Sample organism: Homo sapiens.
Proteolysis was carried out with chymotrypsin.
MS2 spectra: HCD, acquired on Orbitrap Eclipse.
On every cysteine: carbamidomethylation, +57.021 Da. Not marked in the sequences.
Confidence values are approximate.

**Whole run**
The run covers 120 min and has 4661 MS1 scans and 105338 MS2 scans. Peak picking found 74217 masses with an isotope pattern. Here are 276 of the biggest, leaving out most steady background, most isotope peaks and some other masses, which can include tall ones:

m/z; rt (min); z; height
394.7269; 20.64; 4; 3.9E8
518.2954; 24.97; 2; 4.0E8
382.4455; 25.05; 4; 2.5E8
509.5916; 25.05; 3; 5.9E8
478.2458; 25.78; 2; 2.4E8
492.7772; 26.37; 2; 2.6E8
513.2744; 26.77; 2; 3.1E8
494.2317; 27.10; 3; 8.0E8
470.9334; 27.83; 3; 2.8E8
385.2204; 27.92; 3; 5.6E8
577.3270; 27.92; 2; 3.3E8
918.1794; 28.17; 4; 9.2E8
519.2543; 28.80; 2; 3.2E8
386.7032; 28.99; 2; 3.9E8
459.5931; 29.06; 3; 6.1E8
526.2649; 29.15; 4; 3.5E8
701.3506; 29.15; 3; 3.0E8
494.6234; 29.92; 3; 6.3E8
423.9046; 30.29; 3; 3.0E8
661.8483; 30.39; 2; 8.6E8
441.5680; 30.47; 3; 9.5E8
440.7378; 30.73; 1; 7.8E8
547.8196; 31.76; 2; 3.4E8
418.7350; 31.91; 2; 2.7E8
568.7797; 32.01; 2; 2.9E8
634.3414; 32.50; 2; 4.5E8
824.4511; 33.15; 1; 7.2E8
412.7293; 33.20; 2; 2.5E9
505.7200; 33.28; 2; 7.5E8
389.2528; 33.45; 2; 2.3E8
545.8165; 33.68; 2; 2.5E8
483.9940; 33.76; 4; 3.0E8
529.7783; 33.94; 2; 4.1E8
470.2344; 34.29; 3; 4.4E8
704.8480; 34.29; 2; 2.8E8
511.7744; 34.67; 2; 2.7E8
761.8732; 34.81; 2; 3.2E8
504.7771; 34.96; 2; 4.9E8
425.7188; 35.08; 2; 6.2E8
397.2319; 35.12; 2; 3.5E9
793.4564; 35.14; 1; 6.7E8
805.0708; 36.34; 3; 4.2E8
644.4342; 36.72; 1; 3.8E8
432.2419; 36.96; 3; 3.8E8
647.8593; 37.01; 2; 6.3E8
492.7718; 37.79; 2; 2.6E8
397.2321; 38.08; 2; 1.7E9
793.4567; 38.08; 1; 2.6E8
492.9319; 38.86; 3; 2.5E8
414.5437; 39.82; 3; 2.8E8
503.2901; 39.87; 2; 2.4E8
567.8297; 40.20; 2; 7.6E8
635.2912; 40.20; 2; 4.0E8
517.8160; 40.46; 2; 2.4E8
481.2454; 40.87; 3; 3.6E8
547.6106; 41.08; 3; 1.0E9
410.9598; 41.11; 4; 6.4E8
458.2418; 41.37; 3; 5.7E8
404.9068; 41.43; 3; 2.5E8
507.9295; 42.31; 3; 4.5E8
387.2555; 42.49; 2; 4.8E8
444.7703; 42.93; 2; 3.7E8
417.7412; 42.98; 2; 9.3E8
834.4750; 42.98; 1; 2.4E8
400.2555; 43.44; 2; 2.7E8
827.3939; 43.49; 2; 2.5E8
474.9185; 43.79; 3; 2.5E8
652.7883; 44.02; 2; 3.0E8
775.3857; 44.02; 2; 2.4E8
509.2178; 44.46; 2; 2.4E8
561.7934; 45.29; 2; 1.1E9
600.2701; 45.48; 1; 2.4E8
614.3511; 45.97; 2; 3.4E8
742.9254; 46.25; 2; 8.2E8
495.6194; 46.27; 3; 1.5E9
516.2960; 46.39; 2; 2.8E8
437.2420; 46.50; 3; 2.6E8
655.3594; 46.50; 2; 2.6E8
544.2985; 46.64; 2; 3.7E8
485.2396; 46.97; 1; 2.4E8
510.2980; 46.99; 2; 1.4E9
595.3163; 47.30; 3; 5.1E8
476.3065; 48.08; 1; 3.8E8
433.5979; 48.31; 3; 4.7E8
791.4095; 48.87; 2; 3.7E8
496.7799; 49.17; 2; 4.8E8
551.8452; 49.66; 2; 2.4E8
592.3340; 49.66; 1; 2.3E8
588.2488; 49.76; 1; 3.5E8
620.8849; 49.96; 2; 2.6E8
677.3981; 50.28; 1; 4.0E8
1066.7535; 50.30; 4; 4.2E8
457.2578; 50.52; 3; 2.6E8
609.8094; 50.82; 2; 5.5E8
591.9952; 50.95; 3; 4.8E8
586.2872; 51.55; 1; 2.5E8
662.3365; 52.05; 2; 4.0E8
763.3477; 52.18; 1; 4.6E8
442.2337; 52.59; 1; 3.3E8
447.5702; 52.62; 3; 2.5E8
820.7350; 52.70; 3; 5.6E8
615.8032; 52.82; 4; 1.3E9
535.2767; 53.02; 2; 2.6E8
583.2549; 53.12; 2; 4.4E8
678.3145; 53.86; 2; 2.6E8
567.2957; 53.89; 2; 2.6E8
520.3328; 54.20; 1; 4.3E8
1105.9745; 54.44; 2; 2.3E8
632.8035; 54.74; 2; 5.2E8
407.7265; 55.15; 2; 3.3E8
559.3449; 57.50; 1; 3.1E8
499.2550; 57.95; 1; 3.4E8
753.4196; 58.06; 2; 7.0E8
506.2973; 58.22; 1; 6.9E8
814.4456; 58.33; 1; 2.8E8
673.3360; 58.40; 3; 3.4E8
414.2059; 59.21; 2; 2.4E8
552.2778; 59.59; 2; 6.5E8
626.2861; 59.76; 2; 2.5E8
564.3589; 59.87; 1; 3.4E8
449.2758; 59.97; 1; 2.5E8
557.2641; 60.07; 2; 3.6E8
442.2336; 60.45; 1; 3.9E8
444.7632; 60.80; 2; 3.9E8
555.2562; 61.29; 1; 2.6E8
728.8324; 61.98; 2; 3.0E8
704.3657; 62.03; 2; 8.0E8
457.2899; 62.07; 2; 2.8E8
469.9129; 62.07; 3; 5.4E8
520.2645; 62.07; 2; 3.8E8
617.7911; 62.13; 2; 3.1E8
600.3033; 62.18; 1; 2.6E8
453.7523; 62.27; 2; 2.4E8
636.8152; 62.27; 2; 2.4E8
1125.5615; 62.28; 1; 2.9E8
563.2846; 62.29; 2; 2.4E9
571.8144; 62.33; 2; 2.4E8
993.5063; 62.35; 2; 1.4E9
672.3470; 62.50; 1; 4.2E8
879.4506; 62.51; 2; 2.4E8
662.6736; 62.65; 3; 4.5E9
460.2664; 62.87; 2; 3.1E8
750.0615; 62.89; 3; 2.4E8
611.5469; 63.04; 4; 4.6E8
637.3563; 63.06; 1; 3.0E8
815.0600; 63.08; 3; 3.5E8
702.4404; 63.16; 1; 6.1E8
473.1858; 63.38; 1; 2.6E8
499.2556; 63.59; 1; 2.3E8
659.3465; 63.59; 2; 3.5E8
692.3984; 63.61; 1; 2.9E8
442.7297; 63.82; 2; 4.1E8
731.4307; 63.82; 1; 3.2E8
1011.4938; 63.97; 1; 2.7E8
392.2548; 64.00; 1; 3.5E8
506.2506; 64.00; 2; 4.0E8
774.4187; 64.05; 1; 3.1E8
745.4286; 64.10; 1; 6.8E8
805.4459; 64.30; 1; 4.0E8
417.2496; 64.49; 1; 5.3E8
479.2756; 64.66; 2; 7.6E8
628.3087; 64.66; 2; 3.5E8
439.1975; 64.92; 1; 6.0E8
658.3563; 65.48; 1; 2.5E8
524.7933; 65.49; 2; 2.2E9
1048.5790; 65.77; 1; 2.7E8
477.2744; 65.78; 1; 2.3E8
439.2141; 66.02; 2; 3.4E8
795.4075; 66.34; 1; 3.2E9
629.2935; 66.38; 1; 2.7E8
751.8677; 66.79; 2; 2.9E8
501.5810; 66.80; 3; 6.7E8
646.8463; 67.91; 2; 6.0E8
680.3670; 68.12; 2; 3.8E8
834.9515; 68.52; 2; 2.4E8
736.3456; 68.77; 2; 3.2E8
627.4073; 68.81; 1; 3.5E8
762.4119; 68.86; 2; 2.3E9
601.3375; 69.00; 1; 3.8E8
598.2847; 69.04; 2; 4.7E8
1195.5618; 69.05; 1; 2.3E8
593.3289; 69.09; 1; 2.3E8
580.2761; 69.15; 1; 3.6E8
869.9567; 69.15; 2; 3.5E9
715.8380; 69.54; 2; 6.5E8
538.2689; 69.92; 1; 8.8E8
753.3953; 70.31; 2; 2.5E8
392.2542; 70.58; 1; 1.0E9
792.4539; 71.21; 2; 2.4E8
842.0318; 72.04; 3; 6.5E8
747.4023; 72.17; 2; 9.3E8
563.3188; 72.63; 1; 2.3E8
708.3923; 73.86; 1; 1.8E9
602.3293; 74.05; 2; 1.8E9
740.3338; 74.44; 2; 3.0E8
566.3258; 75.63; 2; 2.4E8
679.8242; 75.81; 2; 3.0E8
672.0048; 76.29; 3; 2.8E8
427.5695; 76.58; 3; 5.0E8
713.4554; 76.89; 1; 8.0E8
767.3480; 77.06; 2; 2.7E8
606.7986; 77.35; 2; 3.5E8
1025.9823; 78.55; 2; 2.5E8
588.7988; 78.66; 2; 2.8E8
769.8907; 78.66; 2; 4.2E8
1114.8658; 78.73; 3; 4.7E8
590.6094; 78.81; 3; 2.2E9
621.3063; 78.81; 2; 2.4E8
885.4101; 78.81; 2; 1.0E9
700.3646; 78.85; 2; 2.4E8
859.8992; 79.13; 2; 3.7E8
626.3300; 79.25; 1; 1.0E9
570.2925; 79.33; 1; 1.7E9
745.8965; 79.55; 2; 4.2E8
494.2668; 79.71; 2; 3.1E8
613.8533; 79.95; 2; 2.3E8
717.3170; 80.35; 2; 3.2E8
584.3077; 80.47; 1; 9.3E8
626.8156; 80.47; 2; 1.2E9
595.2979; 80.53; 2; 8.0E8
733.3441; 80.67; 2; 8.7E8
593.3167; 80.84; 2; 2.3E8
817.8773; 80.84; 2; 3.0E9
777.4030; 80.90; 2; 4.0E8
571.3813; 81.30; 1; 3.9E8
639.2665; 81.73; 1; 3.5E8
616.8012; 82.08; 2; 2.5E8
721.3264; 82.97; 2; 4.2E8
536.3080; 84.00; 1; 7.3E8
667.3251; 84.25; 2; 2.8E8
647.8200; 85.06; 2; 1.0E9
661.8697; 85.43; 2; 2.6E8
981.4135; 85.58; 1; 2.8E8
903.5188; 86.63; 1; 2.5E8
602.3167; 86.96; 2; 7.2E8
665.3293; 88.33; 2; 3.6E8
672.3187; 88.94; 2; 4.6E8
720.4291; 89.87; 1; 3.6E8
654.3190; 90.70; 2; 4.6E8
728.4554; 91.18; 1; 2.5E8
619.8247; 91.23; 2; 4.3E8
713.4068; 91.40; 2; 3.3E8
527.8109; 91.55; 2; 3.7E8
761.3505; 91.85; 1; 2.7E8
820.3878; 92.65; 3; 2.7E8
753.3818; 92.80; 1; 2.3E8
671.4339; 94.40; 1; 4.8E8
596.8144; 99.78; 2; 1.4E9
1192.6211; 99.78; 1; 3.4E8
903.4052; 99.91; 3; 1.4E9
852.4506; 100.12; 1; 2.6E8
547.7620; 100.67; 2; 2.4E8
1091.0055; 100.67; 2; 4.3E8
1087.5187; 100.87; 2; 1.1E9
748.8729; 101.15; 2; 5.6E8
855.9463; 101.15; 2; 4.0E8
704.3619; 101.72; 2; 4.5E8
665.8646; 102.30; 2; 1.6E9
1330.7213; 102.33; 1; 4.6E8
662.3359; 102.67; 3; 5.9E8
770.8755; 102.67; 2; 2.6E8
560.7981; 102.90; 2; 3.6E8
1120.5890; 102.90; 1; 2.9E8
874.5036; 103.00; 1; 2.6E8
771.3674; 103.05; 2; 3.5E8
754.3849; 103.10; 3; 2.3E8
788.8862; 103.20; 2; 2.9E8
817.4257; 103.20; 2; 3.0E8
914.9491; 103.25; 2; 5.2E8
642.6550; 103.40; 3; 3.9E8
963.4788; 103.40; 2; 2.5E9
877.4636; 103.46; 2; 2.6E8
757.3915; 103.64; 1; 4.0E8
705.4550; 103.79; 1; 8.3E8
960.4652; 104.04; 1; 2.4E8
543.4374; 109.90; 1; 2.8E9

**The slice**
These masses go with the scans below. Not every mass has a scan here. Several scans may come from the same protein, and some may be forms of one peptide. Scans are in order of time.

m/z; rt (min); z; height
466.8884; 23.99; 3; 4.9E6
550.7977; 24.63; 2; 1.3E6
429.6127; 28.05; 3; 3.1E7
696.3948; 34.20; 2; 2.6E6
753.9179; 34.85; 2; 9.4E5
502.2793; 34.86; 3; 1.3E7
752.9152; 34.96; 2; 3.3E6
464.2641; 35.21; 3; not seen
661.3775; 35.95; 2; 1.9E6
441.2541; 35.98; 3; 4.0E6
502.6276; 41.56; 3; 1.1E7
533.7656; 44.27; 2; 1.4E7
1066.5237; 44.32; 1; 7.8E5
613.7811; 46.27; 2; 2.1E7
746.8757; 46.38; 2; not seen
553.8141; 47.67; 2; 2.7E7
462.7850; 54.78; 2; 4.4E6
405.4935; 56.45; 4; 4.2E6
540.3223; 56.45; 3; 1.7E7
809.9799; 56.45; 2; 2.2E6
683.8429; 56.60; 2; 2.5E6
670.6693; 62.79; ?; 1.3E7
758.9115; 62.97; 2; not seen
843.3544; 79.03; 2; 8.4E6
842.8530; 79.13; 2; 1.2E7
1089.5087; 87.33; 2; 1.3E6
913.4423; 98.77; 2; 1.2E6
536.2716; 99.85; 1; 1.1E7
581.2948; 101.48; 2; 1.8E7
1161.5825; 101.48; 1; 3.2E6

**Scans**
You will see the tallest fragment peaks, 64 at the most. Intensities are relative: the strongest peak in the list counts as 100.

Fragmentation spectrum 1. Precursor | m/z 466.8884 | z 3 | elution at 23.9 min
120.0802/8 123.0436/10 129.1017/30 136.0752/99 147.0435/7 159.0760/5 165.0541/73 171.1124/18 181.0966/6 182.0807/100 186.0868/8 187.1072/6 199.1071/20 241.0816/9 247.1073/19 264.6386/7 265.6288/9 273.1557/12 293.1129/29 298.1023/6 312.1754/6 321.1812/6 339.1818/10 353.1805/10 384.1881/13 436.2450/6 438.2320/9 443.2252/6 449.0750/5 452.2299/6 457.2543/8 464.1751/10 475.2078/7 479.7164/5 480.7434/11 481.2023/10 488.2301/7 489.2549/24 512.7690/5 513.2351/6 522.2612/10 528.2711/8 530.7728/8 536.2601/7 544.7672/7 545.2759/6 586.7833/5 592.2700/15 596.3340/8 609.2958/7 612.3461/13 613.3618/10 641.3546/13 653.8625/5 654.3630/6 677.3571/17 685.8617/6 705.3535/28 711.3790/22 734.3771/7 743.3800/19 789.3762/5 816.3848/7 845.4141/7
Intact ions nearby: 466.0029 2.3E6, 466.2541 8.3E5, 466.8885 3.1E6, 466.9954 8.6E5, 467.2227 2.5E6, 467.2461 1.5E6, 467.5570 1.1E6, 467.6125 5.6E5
Suggested sequence: RCM(+15.99)KIPTGQEY (99%)
Source protein: Calcium/calmodulin-dependent protein kinase type II subunit delta (CAMK2D, Q13557)
Marked peaks: 182.0807 (y1) | 136.0752 (imm. Y) | 293.1129 (y2-H2O) | 705.3535 (b5) | 677.3571 (a5) | 592.2700 (b4) | 384.1881 (internal PTGQ) | 641.3546 (b5-CH4SO) | 480.7434 (b8 2+) | 353.1805 (b5 2+) | 464.1751 (b3) | 528.2711 (b4-CH4SO) | 544.7672 (b9 2+) | 609.2958 (b10 2+) | 536.2601 (b9-NH3 2+) | 452.2299 (b7 2+) | 443.2252 (b7-H2O 2+) | 789.3762 (y7-H2O) | 159.0760 (b2 2+)

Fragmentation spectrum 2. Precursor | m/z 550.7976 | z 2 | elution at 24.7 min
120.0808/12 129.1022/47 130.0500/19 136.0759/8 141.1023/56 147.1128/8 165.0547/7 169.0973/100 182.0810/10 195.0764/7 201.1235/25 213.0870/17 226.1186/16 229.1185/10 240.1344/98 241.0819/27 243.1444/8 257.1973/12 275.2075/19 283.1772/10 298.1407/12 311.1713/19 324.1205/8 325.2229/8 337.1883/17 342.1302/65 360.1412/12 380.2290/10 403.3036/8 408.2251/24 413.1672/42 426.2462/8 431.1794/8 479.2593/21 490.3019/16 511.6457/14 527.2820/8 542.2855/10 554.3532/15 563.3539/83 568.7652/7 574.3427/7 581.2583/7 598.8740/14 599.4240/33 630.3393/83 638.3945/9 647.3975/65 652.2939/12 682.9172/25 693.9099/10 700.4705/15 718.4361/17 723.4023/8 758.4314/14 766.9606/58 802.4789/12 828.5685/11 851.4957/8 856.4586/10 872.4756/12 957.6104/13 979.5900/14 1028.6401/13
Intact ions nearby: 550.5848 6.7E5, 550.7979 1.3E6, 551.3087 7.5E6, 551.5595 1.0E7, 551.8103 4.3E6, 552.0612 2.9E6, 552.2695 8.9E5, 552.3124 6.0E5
Suggested sequence: DLNKPVRVC (45%)
Source protein: Rabankyrin-5 (ANKFY1, Q9P2R3), if the peptide is right
Marked peaks: 630.3393 (y5) | 201.1235 (a2) | 758.4314 (y6) | 872.4756 (y7) | 542.2855 (p-NH3 2+) | 229.1185 (b2)

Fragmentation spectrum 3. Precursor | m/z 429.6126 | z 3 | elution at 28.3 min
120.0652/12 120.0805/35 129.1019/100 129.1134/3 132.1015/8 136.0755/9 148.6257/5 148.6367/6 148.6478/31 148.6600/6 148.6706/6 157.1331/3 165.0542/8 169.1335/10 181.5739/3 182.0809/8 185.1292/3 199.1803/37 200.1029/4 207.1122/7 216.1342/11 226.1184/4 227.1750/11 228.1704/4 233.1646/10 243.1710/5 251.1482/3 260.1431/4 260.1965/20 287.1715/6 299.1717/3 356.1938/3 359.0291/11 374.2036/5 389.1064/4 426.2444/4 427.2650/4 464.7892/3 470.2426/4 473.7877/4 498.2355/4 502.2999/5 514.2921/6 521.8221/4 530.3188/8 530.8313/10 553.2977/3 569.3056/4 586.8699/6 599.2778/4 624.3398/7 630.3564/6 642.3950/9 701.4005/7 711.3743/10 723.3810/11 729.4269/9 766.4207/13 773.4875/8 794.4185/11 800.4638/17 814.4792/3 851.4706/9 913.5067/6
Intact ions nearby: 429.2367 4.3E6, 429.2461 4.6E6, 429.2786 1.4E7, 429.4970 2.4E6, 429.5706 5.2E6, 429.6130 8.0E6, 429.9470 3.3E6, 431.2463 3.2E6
Suggested sequence: LLASKSKGAAVKL with an M+1 precursor (85%)
Source protein: Calcium/calmodulin-dependent protein kinase type II subunit delta (CAMK2D, Q13557)
Marked peaks: 199.1803 (a2) | 260.1965 (y2) | 227.1750 (b2) | 773.4875 (y8) | 132.1015 (y1) | 586.8699 (y12 2+) | 243.1710 (y2-NH3)

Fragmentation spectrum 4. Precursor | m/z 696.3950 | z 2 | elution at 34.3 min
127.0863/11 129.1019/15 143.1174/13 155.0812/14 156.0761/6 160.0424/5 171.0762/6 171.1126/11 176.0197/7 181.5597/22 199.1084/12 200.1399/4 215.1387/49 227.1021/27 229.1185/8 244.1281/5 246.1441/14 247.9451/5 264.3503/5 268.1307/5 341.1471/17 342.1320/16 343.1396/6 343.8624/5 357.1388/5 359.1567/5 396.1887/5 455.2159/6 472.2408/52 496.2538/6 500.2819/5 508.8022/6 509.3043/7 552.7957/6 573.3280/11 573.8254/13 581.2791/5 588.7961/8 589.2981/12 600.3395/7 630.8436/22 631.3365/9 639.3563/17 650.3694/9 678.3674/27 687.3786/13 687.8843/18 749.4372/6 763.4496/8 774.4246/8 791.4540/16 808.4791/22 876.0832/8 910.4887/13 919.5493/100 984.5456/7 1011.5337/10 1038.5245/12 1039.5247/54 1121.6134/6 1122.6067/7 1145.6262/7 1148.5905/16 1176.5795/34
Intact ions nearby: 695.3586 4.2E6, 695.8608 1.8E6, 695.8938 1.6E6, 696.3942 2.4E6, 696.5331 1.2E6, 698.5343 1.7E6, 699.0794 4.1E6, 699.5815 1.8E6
Suggested sequence: GIVHRDLKPENL with an M+1 precursor (99%)
Source protein: Calcium/calmodulin-dependent protein kinase type II subunit delta (CAMK2D, Q13557) (or a close relative)
Marked peaks: 919.5493 (b8) | 472.2408 (y4) | 678.3674 (b6) | 687.8843 (p-NH3 2+ isotope) | 341.1471 (internal PEN) | 791.4540 (b7) | 246.1441 (y2) | 573.8254 (b10 2+ isotope) | 687.3786 (p-NH3 2+) | 143.1174 (a2) | 171.1126 (b2) | 573.3280 (b10 2+) | 650.3694 (a6) | 229.1185 (y2-NH3) | 774.4246 (b7-NH3) | 984.5456 (y8) | 1145.6262 (b10) | 600.3395 (y5) | 509.3043 (b9 2+ isotope) | 1121.6134 (y9) | 455.2159 (y4-NH3) | 552.7957 (y9-NH3 2+) | 508.8022 (b9 2+) | 500.2819 (b9-NH3 2+)

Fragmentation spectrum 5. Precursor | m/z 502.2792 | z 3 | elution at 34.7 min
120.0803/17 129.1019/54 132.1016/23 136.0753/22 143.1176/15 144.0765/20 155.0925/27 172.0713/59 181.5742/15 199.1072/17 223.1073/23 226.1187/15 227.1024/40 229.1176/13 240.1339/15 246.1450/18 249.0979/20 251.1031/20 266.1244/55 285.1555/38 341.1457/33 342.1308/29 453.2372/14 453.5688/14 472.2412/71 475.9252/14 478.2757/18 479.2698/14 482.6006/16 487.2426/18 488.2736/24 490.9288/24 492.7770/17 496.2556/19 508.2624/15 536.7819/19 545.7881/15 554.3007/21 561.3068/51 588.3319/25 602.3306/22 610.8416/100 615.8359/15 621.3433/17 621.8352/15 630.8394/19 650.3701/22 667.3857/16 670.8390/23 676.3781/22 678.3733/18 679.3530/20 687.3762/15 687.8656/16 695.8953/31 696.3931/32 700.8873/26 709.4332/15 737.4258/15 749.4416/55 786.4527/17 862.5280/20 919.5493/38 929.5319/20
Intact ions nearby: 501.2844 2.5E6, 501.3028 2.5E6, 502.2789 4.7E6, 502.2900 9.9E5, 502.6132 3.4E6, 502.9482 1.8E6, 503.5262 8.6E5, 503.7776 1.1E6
Suggested sequence: NGIVHRDLKPENL (99%)
Source protein: Calcium/calmodulin-dependent protein kinase type II subunit delta (CAMK2D, Q13557) (or a close relative)
Marked peaks: 610.8416 (y10 2+) | 472.2412 (y4) | 172.0713 (b2) | 561.3068 (y9 2+) | 285.1555 (b3) | 341.1457 (internal PEN) | 696.3931 (y6-NH3) | 695.8953 (y12 2+) | 132.1016 (y1) | 602.3306 (y10-NH3 2+) | 144.0765 (a2) | 246.1450 (y2) | 621.3433 (b11-H2O 2+) | 492.7770 (y8 2+) | 667.3857 (y11 2+) | 621.8352 (b11-NH3 2+) | 508.2624 (internal VHRD) | 229.1176 (y2-NH3)

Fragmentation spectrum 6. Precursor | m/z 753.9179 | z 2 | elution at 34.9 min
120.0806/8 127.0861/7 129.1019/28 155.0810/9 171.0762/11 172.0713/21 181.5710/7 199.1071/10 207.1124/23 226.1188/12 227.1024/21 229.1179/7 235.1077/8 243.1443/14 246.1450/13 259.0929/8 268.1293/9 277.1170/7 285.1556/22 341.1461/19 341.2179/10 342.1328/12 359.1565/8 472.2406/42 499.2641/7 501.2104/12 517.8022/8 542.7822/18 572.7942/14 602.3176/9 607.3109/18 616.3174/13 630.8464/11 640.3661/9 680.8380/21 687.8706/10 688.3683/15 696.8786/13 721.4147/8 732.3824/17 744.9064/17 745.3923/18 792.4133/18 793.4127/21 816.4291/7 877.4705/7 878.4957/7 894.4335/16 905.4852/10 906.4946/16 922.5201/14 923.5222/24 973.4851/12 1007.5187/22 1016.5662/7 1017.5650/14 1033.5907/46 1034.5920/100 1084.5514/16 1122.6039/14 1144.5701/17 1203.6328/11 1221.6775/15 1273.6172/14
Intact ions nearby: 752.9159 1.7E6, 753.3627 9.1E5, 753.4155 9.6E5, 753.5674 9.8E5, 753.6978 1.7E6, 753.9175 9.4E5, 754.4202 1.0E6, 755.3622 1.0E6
Suggested sequence: NGIVHRDLKPENL with an M+2 precursor (99%)
Source protein: Calcium/calmodulin-dependent protein kinase type II subunit delta (CAMK2D, Q13557) (or a close relative)
Marked peaks: 1034.5920 (b9 isotope) | 1033.5907 (b9) | 472.2406 (y4) | 285.1556 (b3) | 793.4127 (b7 isotope) | 172.0713 (b2) | 341.1461 (internal PEN) | 792.4133 (b7) | 1017.5650 (b9-NH3 isotope) | 246.1450 (y2) | 268.1293 (b3-NH3) | 229.1179 (y2-NH3) | 1016.5662 (b9-NH3)

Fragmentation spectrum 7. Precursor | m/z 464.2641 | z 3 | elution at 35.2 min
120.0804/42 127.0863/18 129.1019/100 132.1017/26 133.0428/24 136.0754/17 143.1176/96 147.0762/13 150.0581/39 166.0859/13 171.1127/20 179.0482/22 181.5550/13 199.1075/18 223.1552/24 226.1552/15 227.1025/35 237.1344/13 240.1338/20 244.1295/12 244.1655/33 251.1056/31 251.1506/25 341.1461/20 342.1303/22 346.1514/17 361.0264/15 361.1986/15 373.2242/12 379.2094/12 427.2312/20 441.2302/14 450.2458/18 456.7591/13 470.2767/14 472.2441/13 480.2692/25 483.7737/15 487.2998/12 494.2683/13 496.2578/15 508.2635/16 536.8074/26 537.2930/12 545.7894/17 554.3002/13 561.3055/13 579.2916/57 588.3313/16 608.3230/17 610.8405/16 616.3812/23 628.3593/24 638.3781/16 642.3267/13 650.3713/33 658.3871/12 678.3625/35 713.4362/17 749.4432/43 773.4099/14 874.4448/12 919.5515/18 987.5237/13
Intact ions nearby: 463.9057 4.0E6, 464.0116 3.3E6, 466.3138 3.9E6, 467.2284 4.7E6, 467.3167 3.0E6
Compared with scan 5, this peptide measures about 114.05 Da lighter. Shared peaks include that scan's y1, y4, y9 2+ and y10 2+. Shifted by that mass: that scan's b3 to 171.1127 (b2 here).
Suggested sequence: GIVHRDLKPENL (90%)
Source protein: Calcium/calmodulin-dependent protein kinase type II subunit delta (CAMK2D, Q13557) (or a close relative)
Marked peaks: 143.1176 (a2) | 678.3625 (b6) | 650.3713 (a6) | 132.1017 (y1) | 171.1127 (b2) | 919.5515 (b8) | 610.8405 (y10 2+) | 483.7737 (y8-H2O 2+) | 561.3055 (y9 2+) | 472.2441 (y4)

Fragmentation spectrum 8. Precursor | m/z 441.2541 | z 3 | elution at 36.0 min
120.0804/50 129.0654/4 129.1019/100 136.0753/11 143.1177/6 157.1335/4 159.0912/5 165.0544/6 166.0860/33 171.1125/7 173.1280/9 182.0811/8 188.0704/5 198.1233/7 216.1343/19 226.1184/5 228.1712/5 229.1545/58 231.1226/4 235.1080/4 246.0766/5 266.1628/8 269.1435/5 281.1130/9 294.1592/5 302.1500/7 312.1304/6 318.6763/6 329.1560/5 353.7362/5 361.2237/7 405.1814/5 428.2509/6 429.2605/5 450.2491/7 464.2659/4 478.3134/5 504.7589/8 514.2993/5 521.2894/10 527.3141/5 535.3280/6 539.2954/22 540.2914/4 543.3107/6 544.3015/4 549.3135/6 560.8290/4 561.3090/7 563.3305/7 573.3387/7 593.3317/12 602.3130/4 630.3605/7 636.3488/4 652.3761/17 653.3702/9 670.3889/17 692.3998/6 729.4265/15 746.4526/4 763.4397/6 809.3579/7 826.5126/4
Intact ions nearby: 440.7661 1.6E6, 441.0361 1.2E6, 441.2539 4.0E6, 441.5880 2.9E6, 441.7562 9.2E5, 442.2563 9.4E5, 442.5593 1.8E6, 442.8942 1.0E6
Suggested sequence: SKSKGAAVKLADF (99%)
Source protein: Calcium/calmodulin-dependent protein kinase type II subunit delta (CAMK2D, Q13557)
Marked peaks: 120.0804 (imm. F) | 166.0860 (y1) | 216.1343 (b2) | 729.4265 (b8) | 593.3317 (y5) | 281.1130 (y2) | 198.1233 (b2-H2O) | 630.3605 (b7) | 428.2509 (internal KLAD) | 692.3998 (y6) | 763.4397 (y7) | 429.2605 (b9 2+)

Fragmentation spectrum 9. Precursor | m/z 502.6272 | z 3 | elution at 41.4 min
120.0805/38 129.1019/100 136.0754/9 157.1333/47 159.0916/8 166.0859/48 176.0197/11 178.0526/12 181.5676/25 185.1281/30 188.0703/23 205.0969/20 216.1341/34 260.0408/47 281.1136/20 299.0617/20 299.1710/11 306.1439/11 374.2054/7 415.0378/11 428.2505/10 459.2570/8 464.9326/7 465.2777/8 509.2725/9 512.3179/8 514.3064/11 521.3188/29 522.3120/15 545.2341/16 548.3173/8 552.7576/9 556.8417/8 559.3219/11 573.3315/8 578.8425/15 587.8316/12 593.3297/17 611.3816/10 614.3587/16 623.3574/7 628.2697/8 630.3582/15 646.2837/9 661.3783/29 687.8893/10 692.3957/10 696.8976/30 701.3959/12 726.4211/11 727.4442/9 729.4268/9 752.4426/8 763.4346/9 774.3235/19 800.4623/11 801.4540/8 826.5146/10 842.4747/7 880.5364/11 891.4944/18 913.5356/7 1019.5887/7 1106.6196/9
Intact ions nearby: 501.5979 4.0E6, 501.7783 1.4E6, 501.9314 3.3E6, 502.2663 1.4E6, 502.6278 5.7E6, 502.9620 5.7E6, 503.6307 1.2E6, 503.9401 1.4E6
Compared with scan 8, this peptide measures about 184.12 Da heavier. Shared peaks include that scan's y1, y2, y5, y6 and y7. Shifted by that mass, divided by the ion's charge: that scan's b8 to 913.5356 (b10 here), b9 2+ to 521.3188 (b11 2+ here).
Suggested sequence: LASKSKGAAVKLADF (99%)
Source protein: Calcium/calmodulin-dependent protein kinase type II subunit delta (CAMK2D, Q13557)
Marked peaks: 166.0859 (y1) | 157.1333 (a2) | 120.0805 (imm. F) | 696.8976 (y14 2+) | 185.1281 (b2) | 521.3188 (b11 2+) | 661.3783 (y13 2+) | 281.1136 (y2) | 891.4944 (y9) | 593.3297 (y5) | 299.1710 (internal GAAV) | 726.4211 (b8-NH3) | 692.3957 (y6) | 687.8893 (y14-H2O 2+) | 428.2505 (internal KLAD) | 1106.6196 (y11) | 763.4346 (y7) | 512.3179 (b11-H2O 2+) | 464.9326 (y14 3+) | 913.5356 (b10) | 374.2054 (internal ASKS) | 1019.5887 (y10)

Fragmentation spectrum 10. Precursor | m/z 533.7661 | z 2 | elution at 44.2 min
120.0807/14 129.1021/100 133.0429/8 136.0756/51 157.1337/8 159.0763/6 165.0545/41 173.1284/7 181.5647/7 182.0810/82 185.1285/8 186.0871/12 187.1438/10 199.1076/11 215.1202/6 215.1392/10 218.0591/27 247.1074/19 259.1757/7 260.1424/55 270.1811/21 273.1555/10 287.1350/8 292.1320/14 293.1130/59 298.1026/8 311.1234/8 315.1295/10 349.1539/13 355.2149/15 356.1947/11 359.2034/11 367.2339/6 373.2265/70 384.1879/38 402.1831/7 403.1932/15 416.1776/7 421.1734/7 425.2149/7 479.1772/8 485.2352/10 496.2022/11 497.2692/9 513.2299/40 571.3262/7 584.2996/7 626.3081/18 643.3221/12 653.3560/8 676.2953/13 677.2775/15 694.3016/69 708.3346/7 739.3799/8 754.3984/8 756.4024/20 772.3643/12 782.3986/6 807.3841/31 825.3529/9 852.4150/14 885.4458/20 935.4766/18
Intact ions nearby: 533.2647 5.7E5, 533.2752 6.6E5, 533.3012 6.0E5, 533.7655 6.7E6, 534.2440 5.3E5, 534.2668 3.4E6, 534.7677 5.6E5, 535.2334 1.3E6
Relative to scan 1, this peptide measures about 332.13 Da lighter. Recurring here: scan 1's y1. Shifted by that mass: scan 1's b4 to 260.1424 (b2 here), b5 to 373.2265 (b3 here).
Suggested sequence: MKIPTGQEY (99%)
Source protein: Calcium/calmodulin-dependent protein kinase type II subunit delta (CAMK2D, Q13557)
Marked peaks: 182.0810 (y1) | 373.2265 (b3) | 694.3016 (y6) | 293.1130 (y2-H2O) | 260.1424 (b2) | 136.0756 (imm. Y) | 513.2299 (internal PTGQE) | 384.1879 (internal PTGQ) | 807.3841 (y7) | 756.4024 (b7) | 885.4458 (b8) | 935.4766 (y8) | 677.2775 (y6-NH3) | 355.2149 (b3-H2O) | 676.2953 (y6-H2O) | 186.0871 (internal GQ) | 496.2022 (y4) | 356.1947 (b3-NH3) | 199.1076 (internal PT) | 315.1295 (internal GQE) | 311.1234 (y2) | 287.1350 (internal TGQ) | 479.1772 (y4-NH3) | 739.3799 (b7-NH3) | 416.1776 (internal TGQE) | 571.3262 (b5) | 421.1734 (y3-H2O) | 159.0763 (internal TG)

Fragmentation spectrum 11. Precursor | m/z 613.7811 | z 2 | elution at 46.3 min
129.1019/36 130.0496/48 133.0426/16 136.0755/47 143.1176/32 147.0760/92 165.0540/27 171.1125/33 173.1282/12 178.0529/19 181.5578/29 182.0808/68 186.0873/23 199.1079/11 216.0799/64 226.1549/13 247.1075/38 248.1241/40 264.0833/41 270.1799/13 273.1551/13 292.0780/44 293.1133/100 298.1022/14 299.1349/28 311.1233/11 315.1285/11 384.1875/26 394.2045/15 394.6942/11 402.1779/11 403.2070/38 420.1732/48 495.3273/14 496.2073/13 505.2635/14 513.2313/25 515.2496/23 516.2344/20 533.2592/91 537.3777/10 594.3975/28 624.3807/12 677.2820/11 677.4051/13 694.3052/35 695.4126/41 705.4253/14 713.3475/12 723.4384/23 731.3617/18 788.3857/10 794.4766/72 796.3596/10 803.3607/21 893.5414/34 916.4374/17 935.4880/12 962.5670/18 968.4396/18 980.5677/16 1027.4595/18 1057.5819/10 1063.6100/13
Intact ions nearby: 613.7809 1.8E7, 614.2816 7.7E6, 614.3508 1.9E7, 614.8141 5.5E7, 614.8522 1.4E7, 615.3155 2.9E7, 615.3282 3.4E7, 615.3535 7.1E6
Compared with scan 10, this peptide measures about 160.03 Da heavier. Recurring here: scan 10's y1, y2, y4, y6 and y8. Moved by the same mass: scan 10's b2 to 420.1732 (b3 here), b3 to 533.2592 (b4 here), b5 to 731.3617 (b6 here), b7 to 916.4374 (b8 here).
Suggested sequence: CMKIPTGQEY (99%)
Source protein: Calcium/calmodulin-dependent protein kinase type II subunit delta (CAMK2D, Q13557)
Marked peaks: 293.1133 (y2-H2O) | 533.2592 (b4) | 182.0808 (y1) | 420.1732 (b3) | 136.0755 (imm. Y) | 292.0780 (b2) | 264.0833 (a2) | 694.3052 (y6) | 384.1875 (internal PTGQ) | 513.2313 (internal PTGQE) | 515.2496 (b4-H2O) | 516.2344 (b4-NH3) | 731.3617 (b6) | 1027.4595 (b9-H2O) | 916.4374 (b8) | 133.0426 (a1) | 505.2635 (a4) | 496.2073 (y4) | 935.4880 (y8) | 713.3475 (b6-H2O) | 311.1233 (y2) | 677.2820 (y6-NH3) | 394.6942 (b7 2+) | 315.1285 (internal GQE) | 788.3857 (b7)

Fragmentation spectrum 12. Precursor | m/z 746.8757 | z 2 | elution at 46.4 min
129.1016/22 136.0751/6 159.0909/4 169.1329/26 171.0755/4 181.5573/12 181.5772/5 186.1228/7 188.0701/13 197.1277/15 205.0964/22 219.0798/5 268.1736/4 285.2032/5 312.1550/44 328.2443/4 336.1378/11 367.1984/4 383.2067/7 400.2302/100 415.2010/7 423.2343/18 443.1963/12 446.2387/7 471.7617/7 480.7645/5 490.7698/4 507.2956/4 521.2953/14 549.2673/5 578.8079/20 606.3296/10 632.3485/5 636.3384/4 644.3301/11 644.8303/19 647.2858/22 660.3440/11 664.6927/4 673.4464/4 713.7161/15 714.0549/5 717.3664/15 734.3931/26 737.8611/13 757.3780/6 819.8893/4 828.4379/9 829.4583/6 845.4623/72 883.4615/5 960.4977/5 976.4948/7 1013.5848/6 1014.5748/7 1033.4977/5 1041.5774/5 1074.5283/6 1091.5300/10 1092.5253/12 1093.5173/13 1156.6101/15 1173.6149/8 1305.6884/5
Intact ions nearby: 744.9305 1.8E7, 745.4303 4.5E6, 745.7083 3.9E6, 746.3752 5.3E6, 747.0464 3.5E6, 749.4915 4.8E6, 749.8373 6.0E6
Suggested sequence: RKDPYGKPVDMW with an M+1 precursor (99%)
Source protein: Calcium/calmodulin-dependent protein kinase type II subunit delta (CAMK2D, Q13557)
Marked peaks: 400.2302 (b3) | 845.4623 (b7) | 312.1550 (internal PVD) | 169.1329 (internal PV-CO) | 647.2858 (y5) | 205.0964 (y1) | 578.8079 (b10 2+) | 644.8303 (b11 2+ isotope) | 423.2343 (b7 2+) | 717.3664 (b6) | 197.1277 (internal PV) | 1156.6101 (b10) | 521.2953 (b9 2+) | 737.8611 (p-NH3 2+) | 1092.5253 (y9) | 443.1963 (internal PVDM) | 644.3301 (b11 2+) | 660.3440 (b5) | 336.1378 (y2) | 828.4379 (b7-NH3) | 383.2067 (b3-NH3) | 471.7617 (b8 2+) | 186.1228 (internal GK) | 446.2387 (internal PYGK) | 1013.5848 (a9) | 136.0751 (imm. Y) | 285.2032 (b2) | 1041.5774 (b9) | 632.3485 (a5) | 268.1736 (b2-NH3) | 159.0909 (imm. W)

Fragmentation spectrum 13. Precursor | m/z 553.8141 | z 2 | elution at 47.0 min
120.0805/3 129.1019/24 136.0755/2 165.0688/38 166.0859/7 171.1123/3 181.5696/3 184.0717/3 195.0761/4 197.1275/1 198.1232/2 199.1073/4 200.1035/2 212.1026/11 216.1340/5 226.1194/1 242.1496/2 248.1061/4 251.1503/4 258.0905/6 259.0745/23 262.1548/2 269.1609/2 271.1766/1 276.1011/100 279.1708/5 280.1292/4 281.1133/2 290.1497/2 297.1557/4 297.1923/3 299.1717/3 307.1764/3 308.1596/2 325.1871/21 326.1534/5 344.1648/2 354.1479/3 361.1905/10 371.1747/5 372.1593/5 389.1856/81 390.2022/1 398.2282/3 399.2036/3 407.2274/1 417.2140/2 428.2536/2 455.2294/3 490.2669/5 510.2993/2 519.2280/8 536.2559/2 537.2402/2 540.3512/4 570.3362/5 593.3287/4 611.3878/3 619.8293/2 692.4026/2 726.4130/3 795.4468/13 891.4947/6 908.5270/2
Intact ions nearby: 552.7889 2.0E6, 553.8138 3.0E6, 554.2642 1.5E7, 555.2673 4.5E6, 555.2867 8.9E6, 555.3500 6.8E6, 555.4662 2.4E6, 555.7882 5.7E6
Against scan 8, this peptide measures about 215.13 Da lighter. The peaks in common include that scan's b2, y1, y2, y5 and y6.
Suggested sequence: SKGAAVKLADF (80%)
Source protein: Calcium/calmodulin-dependent protein kinase type II subunit delta (CAMK2D, Q13557), if the peptide is right
Marked peaks: 166.0859 (y1) | 891.4947 (y9) | 216.1340 (b2) | 593.3287 (y5) | 199.1073 (b2-NH3) | 120.0805 (imm. F) | 281.1133 (y2) | 198.1232 (b2-H2O) | 510.2993 (y10 2+) | 692.4026 (y6)

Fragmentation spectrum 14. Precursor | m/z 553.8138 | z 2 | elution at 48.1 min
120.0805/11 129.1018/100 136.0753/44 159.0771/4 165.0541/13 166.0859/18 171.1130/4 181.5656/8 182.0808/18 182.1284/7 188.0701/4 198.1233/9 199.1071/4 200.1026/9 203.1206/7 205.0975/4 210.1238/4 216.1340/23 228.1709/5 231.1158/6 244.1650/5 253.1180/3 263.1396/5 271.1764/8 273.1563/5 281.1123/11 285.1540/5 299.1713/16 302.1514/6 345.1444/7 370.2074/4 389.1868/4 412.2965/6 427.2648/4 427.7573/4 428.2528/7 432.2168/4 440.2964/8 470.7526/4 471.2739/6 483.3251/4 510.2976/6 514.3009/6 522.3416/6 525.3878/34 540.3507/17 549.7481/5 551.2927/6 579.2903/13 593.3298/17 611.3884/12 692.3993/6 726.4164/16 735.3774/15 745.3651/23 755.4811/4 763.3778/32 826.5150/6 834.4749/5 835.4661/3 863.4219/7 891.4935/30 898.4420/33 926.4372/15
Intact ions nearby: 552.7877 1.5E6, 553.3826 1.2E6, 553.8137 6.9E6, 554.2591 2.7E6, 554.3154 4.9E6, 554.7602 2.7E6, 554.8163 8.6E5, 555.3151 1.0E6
Relative to scan 8, the neutral mass is about 215.13 Da lighter. Shared peaks include that scan's b2, y1, y2, y5 and y6. Moved by the same mass: that scan's b8 to 514.3009 (b6 here).
Suggested sequence: SKGAAVKLADF (99%)
Source protein: Calcium/calmodulin-dependent protein kinase type II subunit delta (CAMK2D, Q13557)
Marked peaks: 891.4935 (y9) | 216.1340 (b2) | 166.0859 (y1) | 593.3298 (y5) | 299.1713 (internal GAAV) | 120.0805 (imm. F) | 281.1123 (y2) | 200.1026 (internal GAA) | 198.1233 (b2-H2O) | 428.2528 (internal KLAD) | 471.2739 (b10 2+) | 826.5150 (b9) | 692.3993 (y6) | 510.2976 (y10 2+) | 514.3009 (b6) | 834.4749 (y8) | 273.1563 (b3) | 755.4811 (b8) | 199.1071 (b2-NH3)

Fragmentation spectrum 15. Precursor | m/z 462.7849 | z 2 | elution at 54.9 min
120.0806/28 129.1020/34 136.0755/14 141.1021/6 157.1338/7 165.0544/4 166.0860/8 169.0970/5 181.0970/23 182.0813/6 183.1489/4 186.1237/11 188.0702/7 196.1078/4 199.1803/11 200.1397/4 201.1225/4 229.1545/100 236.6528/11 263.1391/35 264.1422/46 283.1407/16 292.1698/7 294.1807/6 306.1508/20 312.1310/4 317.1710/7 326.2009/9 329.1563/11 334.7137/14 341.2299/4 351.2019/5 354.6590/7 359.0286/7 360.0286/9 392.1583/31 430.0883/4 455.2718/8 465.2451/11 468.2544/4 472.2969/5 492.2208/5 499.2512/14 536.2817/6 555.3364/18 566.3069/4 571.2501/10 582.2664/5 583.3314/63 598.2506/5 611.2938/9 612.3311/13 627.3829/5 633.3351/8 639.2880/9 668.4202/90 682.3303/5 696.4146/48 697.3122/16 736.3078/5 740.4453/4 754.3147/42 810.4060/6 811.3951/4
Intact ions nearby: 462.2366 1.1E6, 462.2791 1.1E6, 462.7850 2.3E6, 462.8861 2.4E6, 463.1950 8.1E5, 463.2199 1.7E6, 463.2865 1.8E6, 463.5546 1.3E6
Suggested sequence: AIRNQLPL (85%)
Source protein: Rabankyrin-5 (ANKFY1, Q9P2R3)
Marked peaks: 229.1545 (y2) | 668.4202 (a6) | 583.3314 (b5) | 696.4146 (b6) | 555.3364 (a5) | 455.2718 (b4) | 157.1338 (a2) | 292.1698 (b5 2+) | 341.2299 (b3) | 566.3069 (b5-NH3) | 740.4453 (y6)
Looks chimeric with: GDRYFDPANGKF (3+, m/z 462.89): 166.0860 (y1) | 294.1807 (y2) | 329.1563 (b3) | 351.2019 (y3) | 465.2451 (y4) | 492.2208 (b4) | 536.2817 (y5) | 633.3351 (y6) | 639.2880 (b5) | 754.3147 (b6)

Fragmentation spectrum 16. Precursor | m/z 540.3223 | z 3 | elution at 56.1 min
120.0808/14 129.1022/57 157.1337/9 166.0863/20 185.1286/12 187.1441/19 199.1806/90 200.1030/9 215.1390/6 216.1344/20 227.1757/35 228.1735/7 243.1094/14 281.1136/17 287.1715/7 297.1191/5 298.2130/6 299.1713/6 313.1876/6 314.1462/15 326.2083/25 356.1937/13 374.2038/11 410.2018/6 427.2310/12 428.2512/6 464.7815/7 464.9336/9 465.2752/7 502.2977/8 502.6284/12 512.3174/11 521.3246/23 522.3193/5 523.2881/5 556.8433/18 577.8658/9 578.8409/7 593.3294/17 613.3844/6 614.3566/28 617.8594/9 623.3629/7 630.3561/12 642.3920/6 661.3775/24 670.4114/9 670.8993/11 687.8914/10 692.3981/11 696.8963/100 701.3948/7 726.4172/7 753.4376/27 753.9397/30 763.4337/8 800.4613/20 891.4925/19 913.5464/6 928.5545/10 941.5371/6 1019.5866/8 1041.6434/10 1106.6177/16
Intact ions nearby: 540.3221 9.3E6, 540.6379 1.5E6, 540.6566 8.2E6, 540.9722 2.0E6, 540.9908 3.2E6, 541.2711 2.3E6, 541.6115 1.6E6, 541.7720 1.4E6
Compared with scan 9, this peptide measures about 113.09 Da heavier. The peaks in common include that scan's y6, y7, y9, y10, y11, y13 2+, y14 2+ and y14 3+. Moved by the same mass, divided by the ion's charge: that scan's b2 to 298.2130 (b3 here), b11 2+ to 577.8658 (b12 2+ here).
Suggested sequence: LLASKSKGAAVKLADF (99%)
Source protein: Calcium/calmodulin-dependent protein kinase type II subunit delta (CAMK2D, Q13557)
Marked peaks: 696.8963 (y14 2+) | 199.1806 (a2) | 227.1757 (b2) | 753.9397 (y15 2+ isotope) | 753.4376 (y15 2+) | 661.3775 (y13 2+) | 216.1344 (internal SK) | 166.0863 (y1) | 891.4925 (y9) | 593.3294 (y5) | 281.1136 (y2) | 1106.6177 (y11) | 120.0808 (imm. F) | 185.1286 (internal LA) | 502.6284 (y15 3+) | 692.3981 (y6) | 374.2038 (internal ASKS) | 687.8914 (y14-H2O 2+) | 617.8594 (y12 2+) | 157.1337 (internal LA-CO) | 464.9336 (y14 3+) | 577.8658 (b12 2+) | 200.1030 (internal GAA) | 1019.5866 (y10) | 763.4337 (y7) | 287.1715 (internal ASK) | 298.2130 (b3) | 299.1713 (internal GAAV) | 428.2512 (internal KLAD)

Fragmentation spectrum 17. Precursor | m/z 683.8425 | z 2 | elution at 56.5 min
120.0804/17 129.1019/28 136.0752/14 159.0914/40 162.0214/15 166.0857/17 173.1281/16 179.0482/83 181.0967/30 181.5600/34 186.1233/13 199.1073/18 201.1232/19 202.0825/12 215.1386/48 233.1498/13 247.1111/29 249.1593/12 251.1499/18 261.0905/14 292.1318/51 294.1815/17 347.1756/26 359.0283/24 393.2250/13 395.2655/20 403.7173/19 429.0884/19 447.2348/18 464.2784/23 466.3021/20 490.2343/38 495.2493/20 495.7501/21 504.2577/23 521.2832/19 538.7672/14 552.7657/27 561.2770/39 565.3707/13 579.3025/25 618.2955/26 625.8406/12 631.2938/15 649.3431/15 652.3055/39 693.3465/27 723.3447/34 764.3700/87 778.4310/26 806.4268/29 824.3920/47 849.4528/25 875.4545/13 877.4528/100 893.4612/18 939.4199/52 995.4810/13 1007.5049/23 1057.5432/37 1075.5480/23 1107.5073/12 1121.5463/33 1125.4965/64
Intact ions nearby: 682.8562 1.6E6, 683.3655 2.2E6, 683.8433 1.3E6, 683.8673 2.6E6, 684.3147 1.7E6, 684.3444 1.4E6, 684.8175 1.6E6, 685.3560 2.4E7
Suggested sequence: HLAAQQDLPTIC (99%)
Source protein: Rabankyrin-5 (ANKFY1, Q9P2R3)
Marked peaks: 877.4528 (b8) | 764.3700 (b7) | 179.0482 (y1) | 292.1318 (y2) | 490.2343 (y4) | 1057.5432 (b10-H2O) | 849.4528 (a8) | 1075.5480 (b10) | 504.2577 (b5-NH3) | 521.2832 (b5) | 251.1499 (b2) | 649.3431 (b6) | 393.2250 (b4)

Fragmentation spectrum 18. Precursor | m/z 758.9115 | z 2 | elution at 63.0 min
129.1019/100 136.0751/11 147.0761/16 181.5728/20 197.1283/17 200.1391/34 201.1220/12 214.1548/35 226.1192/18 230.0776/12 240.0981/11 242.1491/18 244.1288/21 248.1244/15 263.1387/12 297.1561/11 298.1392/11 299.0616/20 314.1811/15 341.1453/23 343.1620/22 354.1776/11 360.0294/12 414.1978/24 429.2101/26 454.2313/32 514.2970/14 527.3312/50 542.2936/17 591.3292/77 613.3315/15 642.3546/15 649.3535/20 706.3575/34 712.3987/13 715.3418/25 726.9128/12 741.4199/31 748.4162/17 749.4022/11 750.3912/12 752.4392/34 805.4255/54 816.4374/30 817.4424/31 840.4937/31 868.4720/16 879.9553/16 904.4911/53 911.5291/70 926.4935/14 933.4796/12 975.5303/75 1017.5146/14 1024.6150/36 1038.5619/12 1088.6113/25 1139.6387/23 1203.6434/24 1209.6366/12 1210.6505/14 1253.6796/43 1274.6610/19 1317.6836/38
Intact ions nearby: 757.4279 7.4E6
Suggested sequence: AKNDLAVVDVRIGM(+15.99) (99%)
Source protein: Nucleolin (NCL, P19338)
Marked peaks: 591.3292 (y5) | 975.5303 (y9) | 911.5291 (y9-CH4SO) | 805.4255 (y7) | 904.4911 (y8) | 527.3312 (y5-CH4SO) | 1253.6796 (y12-CH4SO) | 1317.6836 (y12) | 1024.6150 (y10-CH4SO) | 200.1391 (b2) | 706.3575 (y6) | 840.4937 (y8-CH4SO) | 429.2101 (b4) | 1088.6113 (y10) | 1203.6434 (y11) | 414.1978 (internal NDLA) | 1139.6387 (y11-CH4SO) | 343.1620 (internal NDL) | 542.2936 (b5) | 314.1811 (b3) | 613.3315 (b6) | 642.3546 (y6-CH4SO) | 926.4935 (b9) | 514.2970 (a5) | 712.3987 (b7) | 726.9128 (p-CH4SO 2+) | 750.3912 (p-NH3 2+) | 297.1561 (b3-NH3)

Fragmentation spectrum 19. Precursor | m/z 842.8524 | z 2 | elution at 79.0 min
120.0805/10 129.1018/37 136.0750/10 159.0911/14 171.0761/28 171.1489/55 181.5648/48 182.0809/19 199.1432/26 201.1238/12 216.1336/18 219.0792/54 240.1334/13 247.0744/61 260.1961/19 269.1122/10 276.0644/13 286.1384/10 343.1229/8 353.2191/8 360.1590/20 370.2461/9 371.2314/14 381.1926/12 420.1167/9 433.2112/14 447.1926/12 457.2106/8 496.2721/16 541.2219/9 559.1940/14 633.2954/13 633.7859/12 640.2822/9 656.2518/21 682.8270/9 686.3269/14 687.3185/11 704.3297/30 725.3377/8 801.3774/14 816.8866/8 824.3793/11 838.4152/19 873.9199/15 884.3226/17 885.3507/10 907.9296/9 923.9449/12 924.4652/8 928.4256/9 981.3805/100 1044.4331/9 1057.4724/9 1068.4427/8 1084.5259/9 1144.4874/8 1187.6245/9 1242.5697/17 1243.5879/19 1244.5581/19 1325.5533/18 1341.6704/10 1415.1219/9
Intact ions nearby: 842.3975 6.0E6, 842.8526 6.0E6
Suggested sequence: DMLSKEPPWCDGSY (99%)
Source protein: Rabankyrin-5 (ANKFY1, Q9P2R3)
Marked peaks: 981.3805 (y8) | 247.0744 (b2) | 219.0792 (a2) | 704.3297 (b6) | 656.2518 (internal PPWCD) | 360.1590 (b3) | 1244.5581 (b10) | 182.0809 (y1) | 1325.5533 (y11) | 884.3226 (y7) | 559.1940 (internal PWCD) | 686.3269 (b6-H2O) | 801.3774 (b7) | 159.0911 (imm. W) | 381.1926 (internal PPW) | 447.1926 (b4) | 269.1122 (y2) | 136.0750 (imm. Y) | 1084.5259 (b9) | 541.2219 (internal PPWC) | 420.1167 (internal CDGS)

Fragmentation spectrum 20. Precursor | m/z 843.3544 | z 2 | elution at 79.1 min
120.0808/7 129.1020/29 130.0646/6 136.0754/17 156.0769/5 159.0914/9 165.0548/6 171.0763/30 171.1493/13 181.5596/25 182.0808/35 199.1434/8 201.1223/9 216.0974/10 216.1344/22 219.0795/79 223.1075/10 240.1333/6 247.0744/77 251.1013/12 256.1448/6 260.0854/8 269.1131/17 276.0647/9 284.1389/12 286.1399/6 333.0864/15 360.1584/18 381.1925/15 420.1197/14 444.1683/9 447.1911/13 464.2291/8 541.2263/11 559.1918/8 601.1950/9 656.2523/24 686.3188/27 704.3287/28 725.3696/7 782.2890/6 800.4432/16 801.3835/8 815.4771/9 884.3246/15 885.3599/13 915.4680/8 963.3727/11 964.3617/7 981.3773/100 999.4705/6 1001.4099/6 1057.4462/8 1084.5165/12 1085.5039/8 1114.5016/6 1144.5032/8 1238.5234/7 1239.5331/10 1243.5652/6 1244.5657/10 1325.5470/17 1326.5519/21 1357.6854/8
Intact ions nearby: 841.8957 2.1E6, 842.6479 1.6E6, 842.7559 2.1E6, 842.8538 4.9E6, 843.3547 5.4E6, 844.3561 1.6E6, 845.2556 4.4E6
Suggested sequence: DMLSKEPPWCDGSY with an M+1 precursor (99%)
Source protein: Rabankyrin-5 (ANKFY1, Q9P2R3)
Marked peaks: 981.3773 (y8) | 219.0795 (a2) | 247.0744 (b2) | 182.0808 (y1) | 704.3287 (b6) | 686.3188 (b6-H2O) | 656.2523 (internal PPWCD) | 216.1344 (internal SK) | 1326.5519 (y11 isotope) | 360.1584 (b3) | 269.1131 (y2) | 136.0754 (imm. Y) | 1325.5470 (y11) | 884.3246 (y7) | 333.0864 (internal CDG) | 381.1925 (internal PPW) | 420.1197 (internal CDGS) | 447.1911 (b4) | 251.1013 (y2-H2O) | 1084.5165 (b9) | 284.1389 (internal PW) | 963.3727 (y8-H2O) | 541.2263 (internal PPWC) | 1239.5331 (y10 isotope) | 444.1683 (internal PWC) | 276.0647 (internal CD) | 159.0914 (imm. W) | 201.1223 (internal LS) | 601.1950 (y5) | 260.0854 (internal DGS) | 801.3835 (b7) | 1238.5234 (y10) | 256.1448 (internal PW-CO)

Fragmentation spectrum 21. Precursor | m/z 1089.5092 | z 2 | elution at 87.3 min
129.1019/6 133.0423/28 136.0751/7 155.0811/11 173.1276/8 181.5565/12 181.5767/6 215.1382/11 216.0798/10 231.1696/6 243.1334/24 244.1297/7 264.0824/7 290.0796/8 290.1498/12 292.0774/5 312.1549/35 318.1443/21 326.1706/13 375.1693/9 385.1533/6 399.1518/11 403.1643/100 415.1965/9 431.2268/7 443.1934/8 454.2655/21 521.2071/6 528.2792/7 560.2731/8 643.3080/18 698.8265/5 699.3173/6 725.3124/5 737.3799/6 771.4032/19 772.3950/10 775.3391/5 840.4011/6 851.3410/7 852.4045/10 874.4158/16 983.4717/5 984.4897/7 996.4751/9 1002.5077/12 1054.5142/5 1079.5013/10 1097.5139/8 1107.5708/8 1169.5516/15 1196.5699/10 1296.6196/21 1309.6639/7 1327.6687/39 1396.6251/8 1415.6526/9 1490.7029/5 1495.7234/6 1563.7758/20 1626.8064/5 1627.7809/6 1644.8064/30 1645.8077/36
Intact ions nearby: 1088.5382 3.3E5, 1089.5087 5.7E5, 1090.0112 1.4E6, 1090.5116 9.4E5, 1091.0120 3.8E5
Suggested sequence: LECMPGYPLDKPDADGSTVL (90%)
Source protein: Rabankyrin-5 (ANKFY1, Q9P2R3)
Marked peaks: 403.1643 (b3) | 1327.6687 (y13) | 1645.8077 (y16 isotope) | 1644.8064 (y16) | 133.0423 (imm. C(cam)) | 243.1334 (b2) | 454.2655 (internal PLDK) | 318.1443 (internal PGY) | 643.3080 (internal PGYPLD) | 874.4158 (y9) | 326.1706 (internal PLD) | 1002.5077 (y10) | 215.1382 (a2) | 399.1518 (internal PDAD) | 375.1693 (a3) | 415.1965 (internal PGYP) | 851.3410 (b7) | 431.2268 (internal GYPL) | 528.2792 (internal PGYPL) | 1309.6639 (y13-H2O) | 984.4897 (y10-H2O) | 136.0751 (imm. Y) | 231.1696 (y2) | 1627.7809 (y16-NH3) | 385.1533 (b3-H2O) | 1626.8064 (y16-H2O)

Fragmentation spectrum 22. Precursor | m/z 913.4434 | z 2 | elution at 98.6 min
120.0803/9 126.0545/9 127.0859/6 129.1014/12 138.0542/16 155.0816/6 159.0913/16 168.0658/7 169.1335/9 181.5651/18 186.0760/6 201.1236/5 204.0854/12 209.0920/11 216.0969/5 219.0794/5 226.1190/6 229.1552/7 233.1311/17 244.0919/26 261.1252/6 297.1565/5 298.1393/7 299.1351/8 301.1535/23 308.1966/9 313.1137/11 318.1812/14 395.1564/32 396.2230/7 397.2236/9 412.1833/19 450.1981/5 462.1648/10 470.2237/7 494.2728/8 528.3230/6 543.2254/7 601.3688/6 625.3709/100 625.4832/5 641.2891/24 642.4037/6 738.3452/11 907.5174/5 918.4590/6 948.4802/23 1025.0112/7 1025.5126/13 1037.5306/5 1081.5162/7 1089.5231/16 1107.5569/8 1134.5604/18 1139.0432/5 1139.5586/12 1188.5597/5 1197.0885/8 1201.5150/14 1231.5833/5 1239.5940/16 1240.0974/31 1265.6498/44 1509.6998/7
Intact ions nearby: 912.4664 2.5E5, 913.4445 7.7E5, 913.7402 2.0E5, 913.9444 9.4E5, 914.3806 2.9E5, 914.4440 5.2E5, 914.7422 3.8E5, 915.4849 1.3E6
Suggested sequence: GADMSVPDEKGNPPLWL (90%)
Source protein: Rabankyrin-5 (ANKFY1, Q9P2R3)
Marked peaks: 625.3709 (y5) | 1265.6498 (y11) | 244.0919 (b3) | 641.2891 (internal PDEKGN) | 159.0913 (imm. W) | 318.1812 (y2) | 1201.5150 (b12) | 462.1648 (b5) | 308.1966 (internal PPL) | 397.2236 (internal PLW) | 494.2728 (internal PPLW) | 543.2254 (b6-H2O) | 470.2237 (internal PDEK) | 528.3230 (y4) | 216.0969 (a3)

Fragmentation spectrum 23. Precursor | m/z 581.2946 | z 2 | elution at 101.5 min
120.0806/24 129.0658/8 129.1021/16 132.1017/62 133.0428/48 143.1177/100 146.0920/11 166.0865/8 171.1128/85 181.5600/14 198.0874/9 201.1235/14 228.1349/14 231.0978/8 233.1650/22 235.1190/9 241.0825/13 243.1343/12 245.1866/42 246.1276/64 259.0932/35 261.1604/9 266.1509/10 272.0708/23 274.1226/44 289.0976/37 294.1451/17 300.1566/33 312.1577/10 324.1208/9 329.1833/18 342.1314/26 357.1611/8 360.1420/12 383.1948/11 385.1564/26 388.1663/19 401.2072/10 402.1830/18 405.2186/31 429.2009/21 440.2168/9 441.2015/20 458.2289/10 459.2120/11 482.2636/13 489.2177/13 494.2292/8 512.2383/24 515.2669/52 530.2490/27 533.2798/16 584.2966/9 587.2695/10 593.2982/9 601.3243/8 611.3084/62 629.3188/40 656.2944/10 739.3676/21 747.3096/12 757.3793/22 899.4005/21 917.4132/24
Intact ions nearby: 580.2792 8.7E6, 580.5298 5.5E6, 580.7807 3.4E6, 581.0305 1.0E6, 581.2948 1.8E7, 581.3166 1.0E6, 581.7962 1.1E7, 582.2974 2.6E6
Suggested sequence: GLEETVQCLL (99%)
Source protein: Rabankyrin-5 (ANKFY1, Q9P2R3)
Marked peaks: 143.1177 (a2) | 171.1128 (b2) | 246.1276 (internal CL-CO) | 132.1017 (y1) | 611.3084 (b6-H2O) | 515.2669 (y4-H2O) | 133.0428 (imm. C(cam)) | 274.1226 (internal CL) | 245.1866 (y2) | 629.3188 (b6) | 289.0976 (internal QC) | 259.0932 (internal EE) | 300.1566 (b3) | 405.2186 (y3) | 530.2490 (b5) | 342.1314 (internal EET-H2O) | 512.2383 (b5-H2O) | 917.4132 (b8) | 757.3793 (b7) | 739.3676 (b7-H2O) | 899.4005 (b8-H2O) | 429.2009 (b4) | 388.1663 (internal VQC) | 402.1830 (internal QCL) | 329.1833 (internal TVQ) | 533.2798 (y4) | 228.1349 (internal VQ) | 201.1235 (internal TV) | 241.0825 (internal EE-H2O) | 489.2177 (internal TVQC) | 360.1420 (internal EET) | 243.1343 (internal LE) | 459.2120 (internal EETV) | 458.2289 (internal ETVQ) | 401.2072 (a4) | 231.0978 (internal ET) | 601.3243 (a6)

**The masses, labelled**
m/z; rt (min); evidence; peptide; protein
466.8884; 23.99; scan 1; RCM(+15.99)KIPTGQEY; CAMK2D
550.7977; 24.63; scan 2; DLNKPVRVC (only a guess); ANKFY1, if the peptide is right
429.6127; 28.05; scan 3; LLASKSKGAAVKL with an M+1 precursor; CAMK2D
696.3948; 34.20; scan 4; GIVHRDLKPENL with an M+1 precursor; CAMK2D (or a close relative)
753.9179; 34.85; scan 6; NGIVHRDLKPENL with an M+2 precursor; CAMK2D (or a close relative)
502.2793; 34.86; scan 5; NGIVHRDLKPENL; CAMK2D (or a close relative)
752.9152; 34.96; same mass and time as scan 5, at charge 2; NGIVHRDLKPENL; CAMK2D (or a close relative)
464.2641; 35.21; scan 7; GIVHRDLKPENL; CAMK2D (or a close relative)
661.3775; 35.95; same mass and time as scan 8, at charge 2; SKSKGAAVKLADF; CAMK2D
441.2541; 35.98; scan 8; SKSKGAAVKLADF; CAMK2D
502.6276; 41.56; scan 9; LASKSKGAAVKLADF; CAMK2D
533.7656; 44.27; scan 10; MKIPTGQEY; CAMK2D
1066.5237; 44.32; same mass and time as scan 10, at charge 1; MKIPTGQEY; CAMK2D
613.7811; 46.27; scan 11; CMKIPTGQEY; CAMK2D
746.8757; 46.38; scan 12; RKDPYGKPVDMW with an M+1 precursor; CAMK2D
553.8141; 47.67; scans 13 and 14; SKGAAVKLADF; CAMK2D
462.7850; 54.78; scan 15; AIRNQLPL; ANKFY1
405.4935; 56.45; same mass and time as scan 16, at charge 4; LLASKSKGAAVKLADF; CAMK2D
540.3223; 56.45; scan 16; LLASKSKGAAVKLADF; CAMK2D
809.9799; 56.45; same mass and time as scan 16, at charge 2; LLASKSKGAAVKLADF; CAMK2D
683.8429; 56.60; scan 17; HLAAQQDLPTIC; ANKFY1
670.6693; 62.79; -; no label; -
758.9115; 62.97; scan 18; AKNDLAVVDVRIGM(+15.99); NCL
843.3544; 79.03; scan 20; DMLSKEPPWCDGSY with an M+1 precursor; ANKFY1
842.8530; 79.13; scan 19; DMLSKEPPWCDGSY; ANKFY1
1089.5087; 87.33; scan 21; LECMPGYPLDKPDADGSTVL; ANKFY1
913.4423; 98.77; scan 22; GADMSVPDEKGNPPLWL; ANKFY1
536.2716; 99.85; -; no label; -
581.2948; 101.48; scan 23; GLEETVQCLL; ANKFY1
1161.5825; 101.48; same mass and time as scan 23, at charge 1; GLEETVQCLL; ANKFY1

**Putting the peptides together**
- Scans 1, 3, 4, 5, 6, 7, 8, 9, 10, 11, 12, 14 and 16: 11 peptides of Calcium/calmodulin-dependent protein kinase type II subunit delta (CAMK2D, Q13557). These scans cover residues 30-40, 130-158 and 187-198 of its 499 residues. 2 of the peptides could also come from a close relative. Scan 13 may belong here too.
- Scans 15, 17, 19, 20, 21, 22 and 23: 6 peptides of Rabankyrin-5 (ANKFY1, Q9P2R3). These scans cover residues 662-669, 678-694, 781-790, 944-955, 1029-1048 and 1096-1109 of its 1169 residues. Scan 2 may belong here too.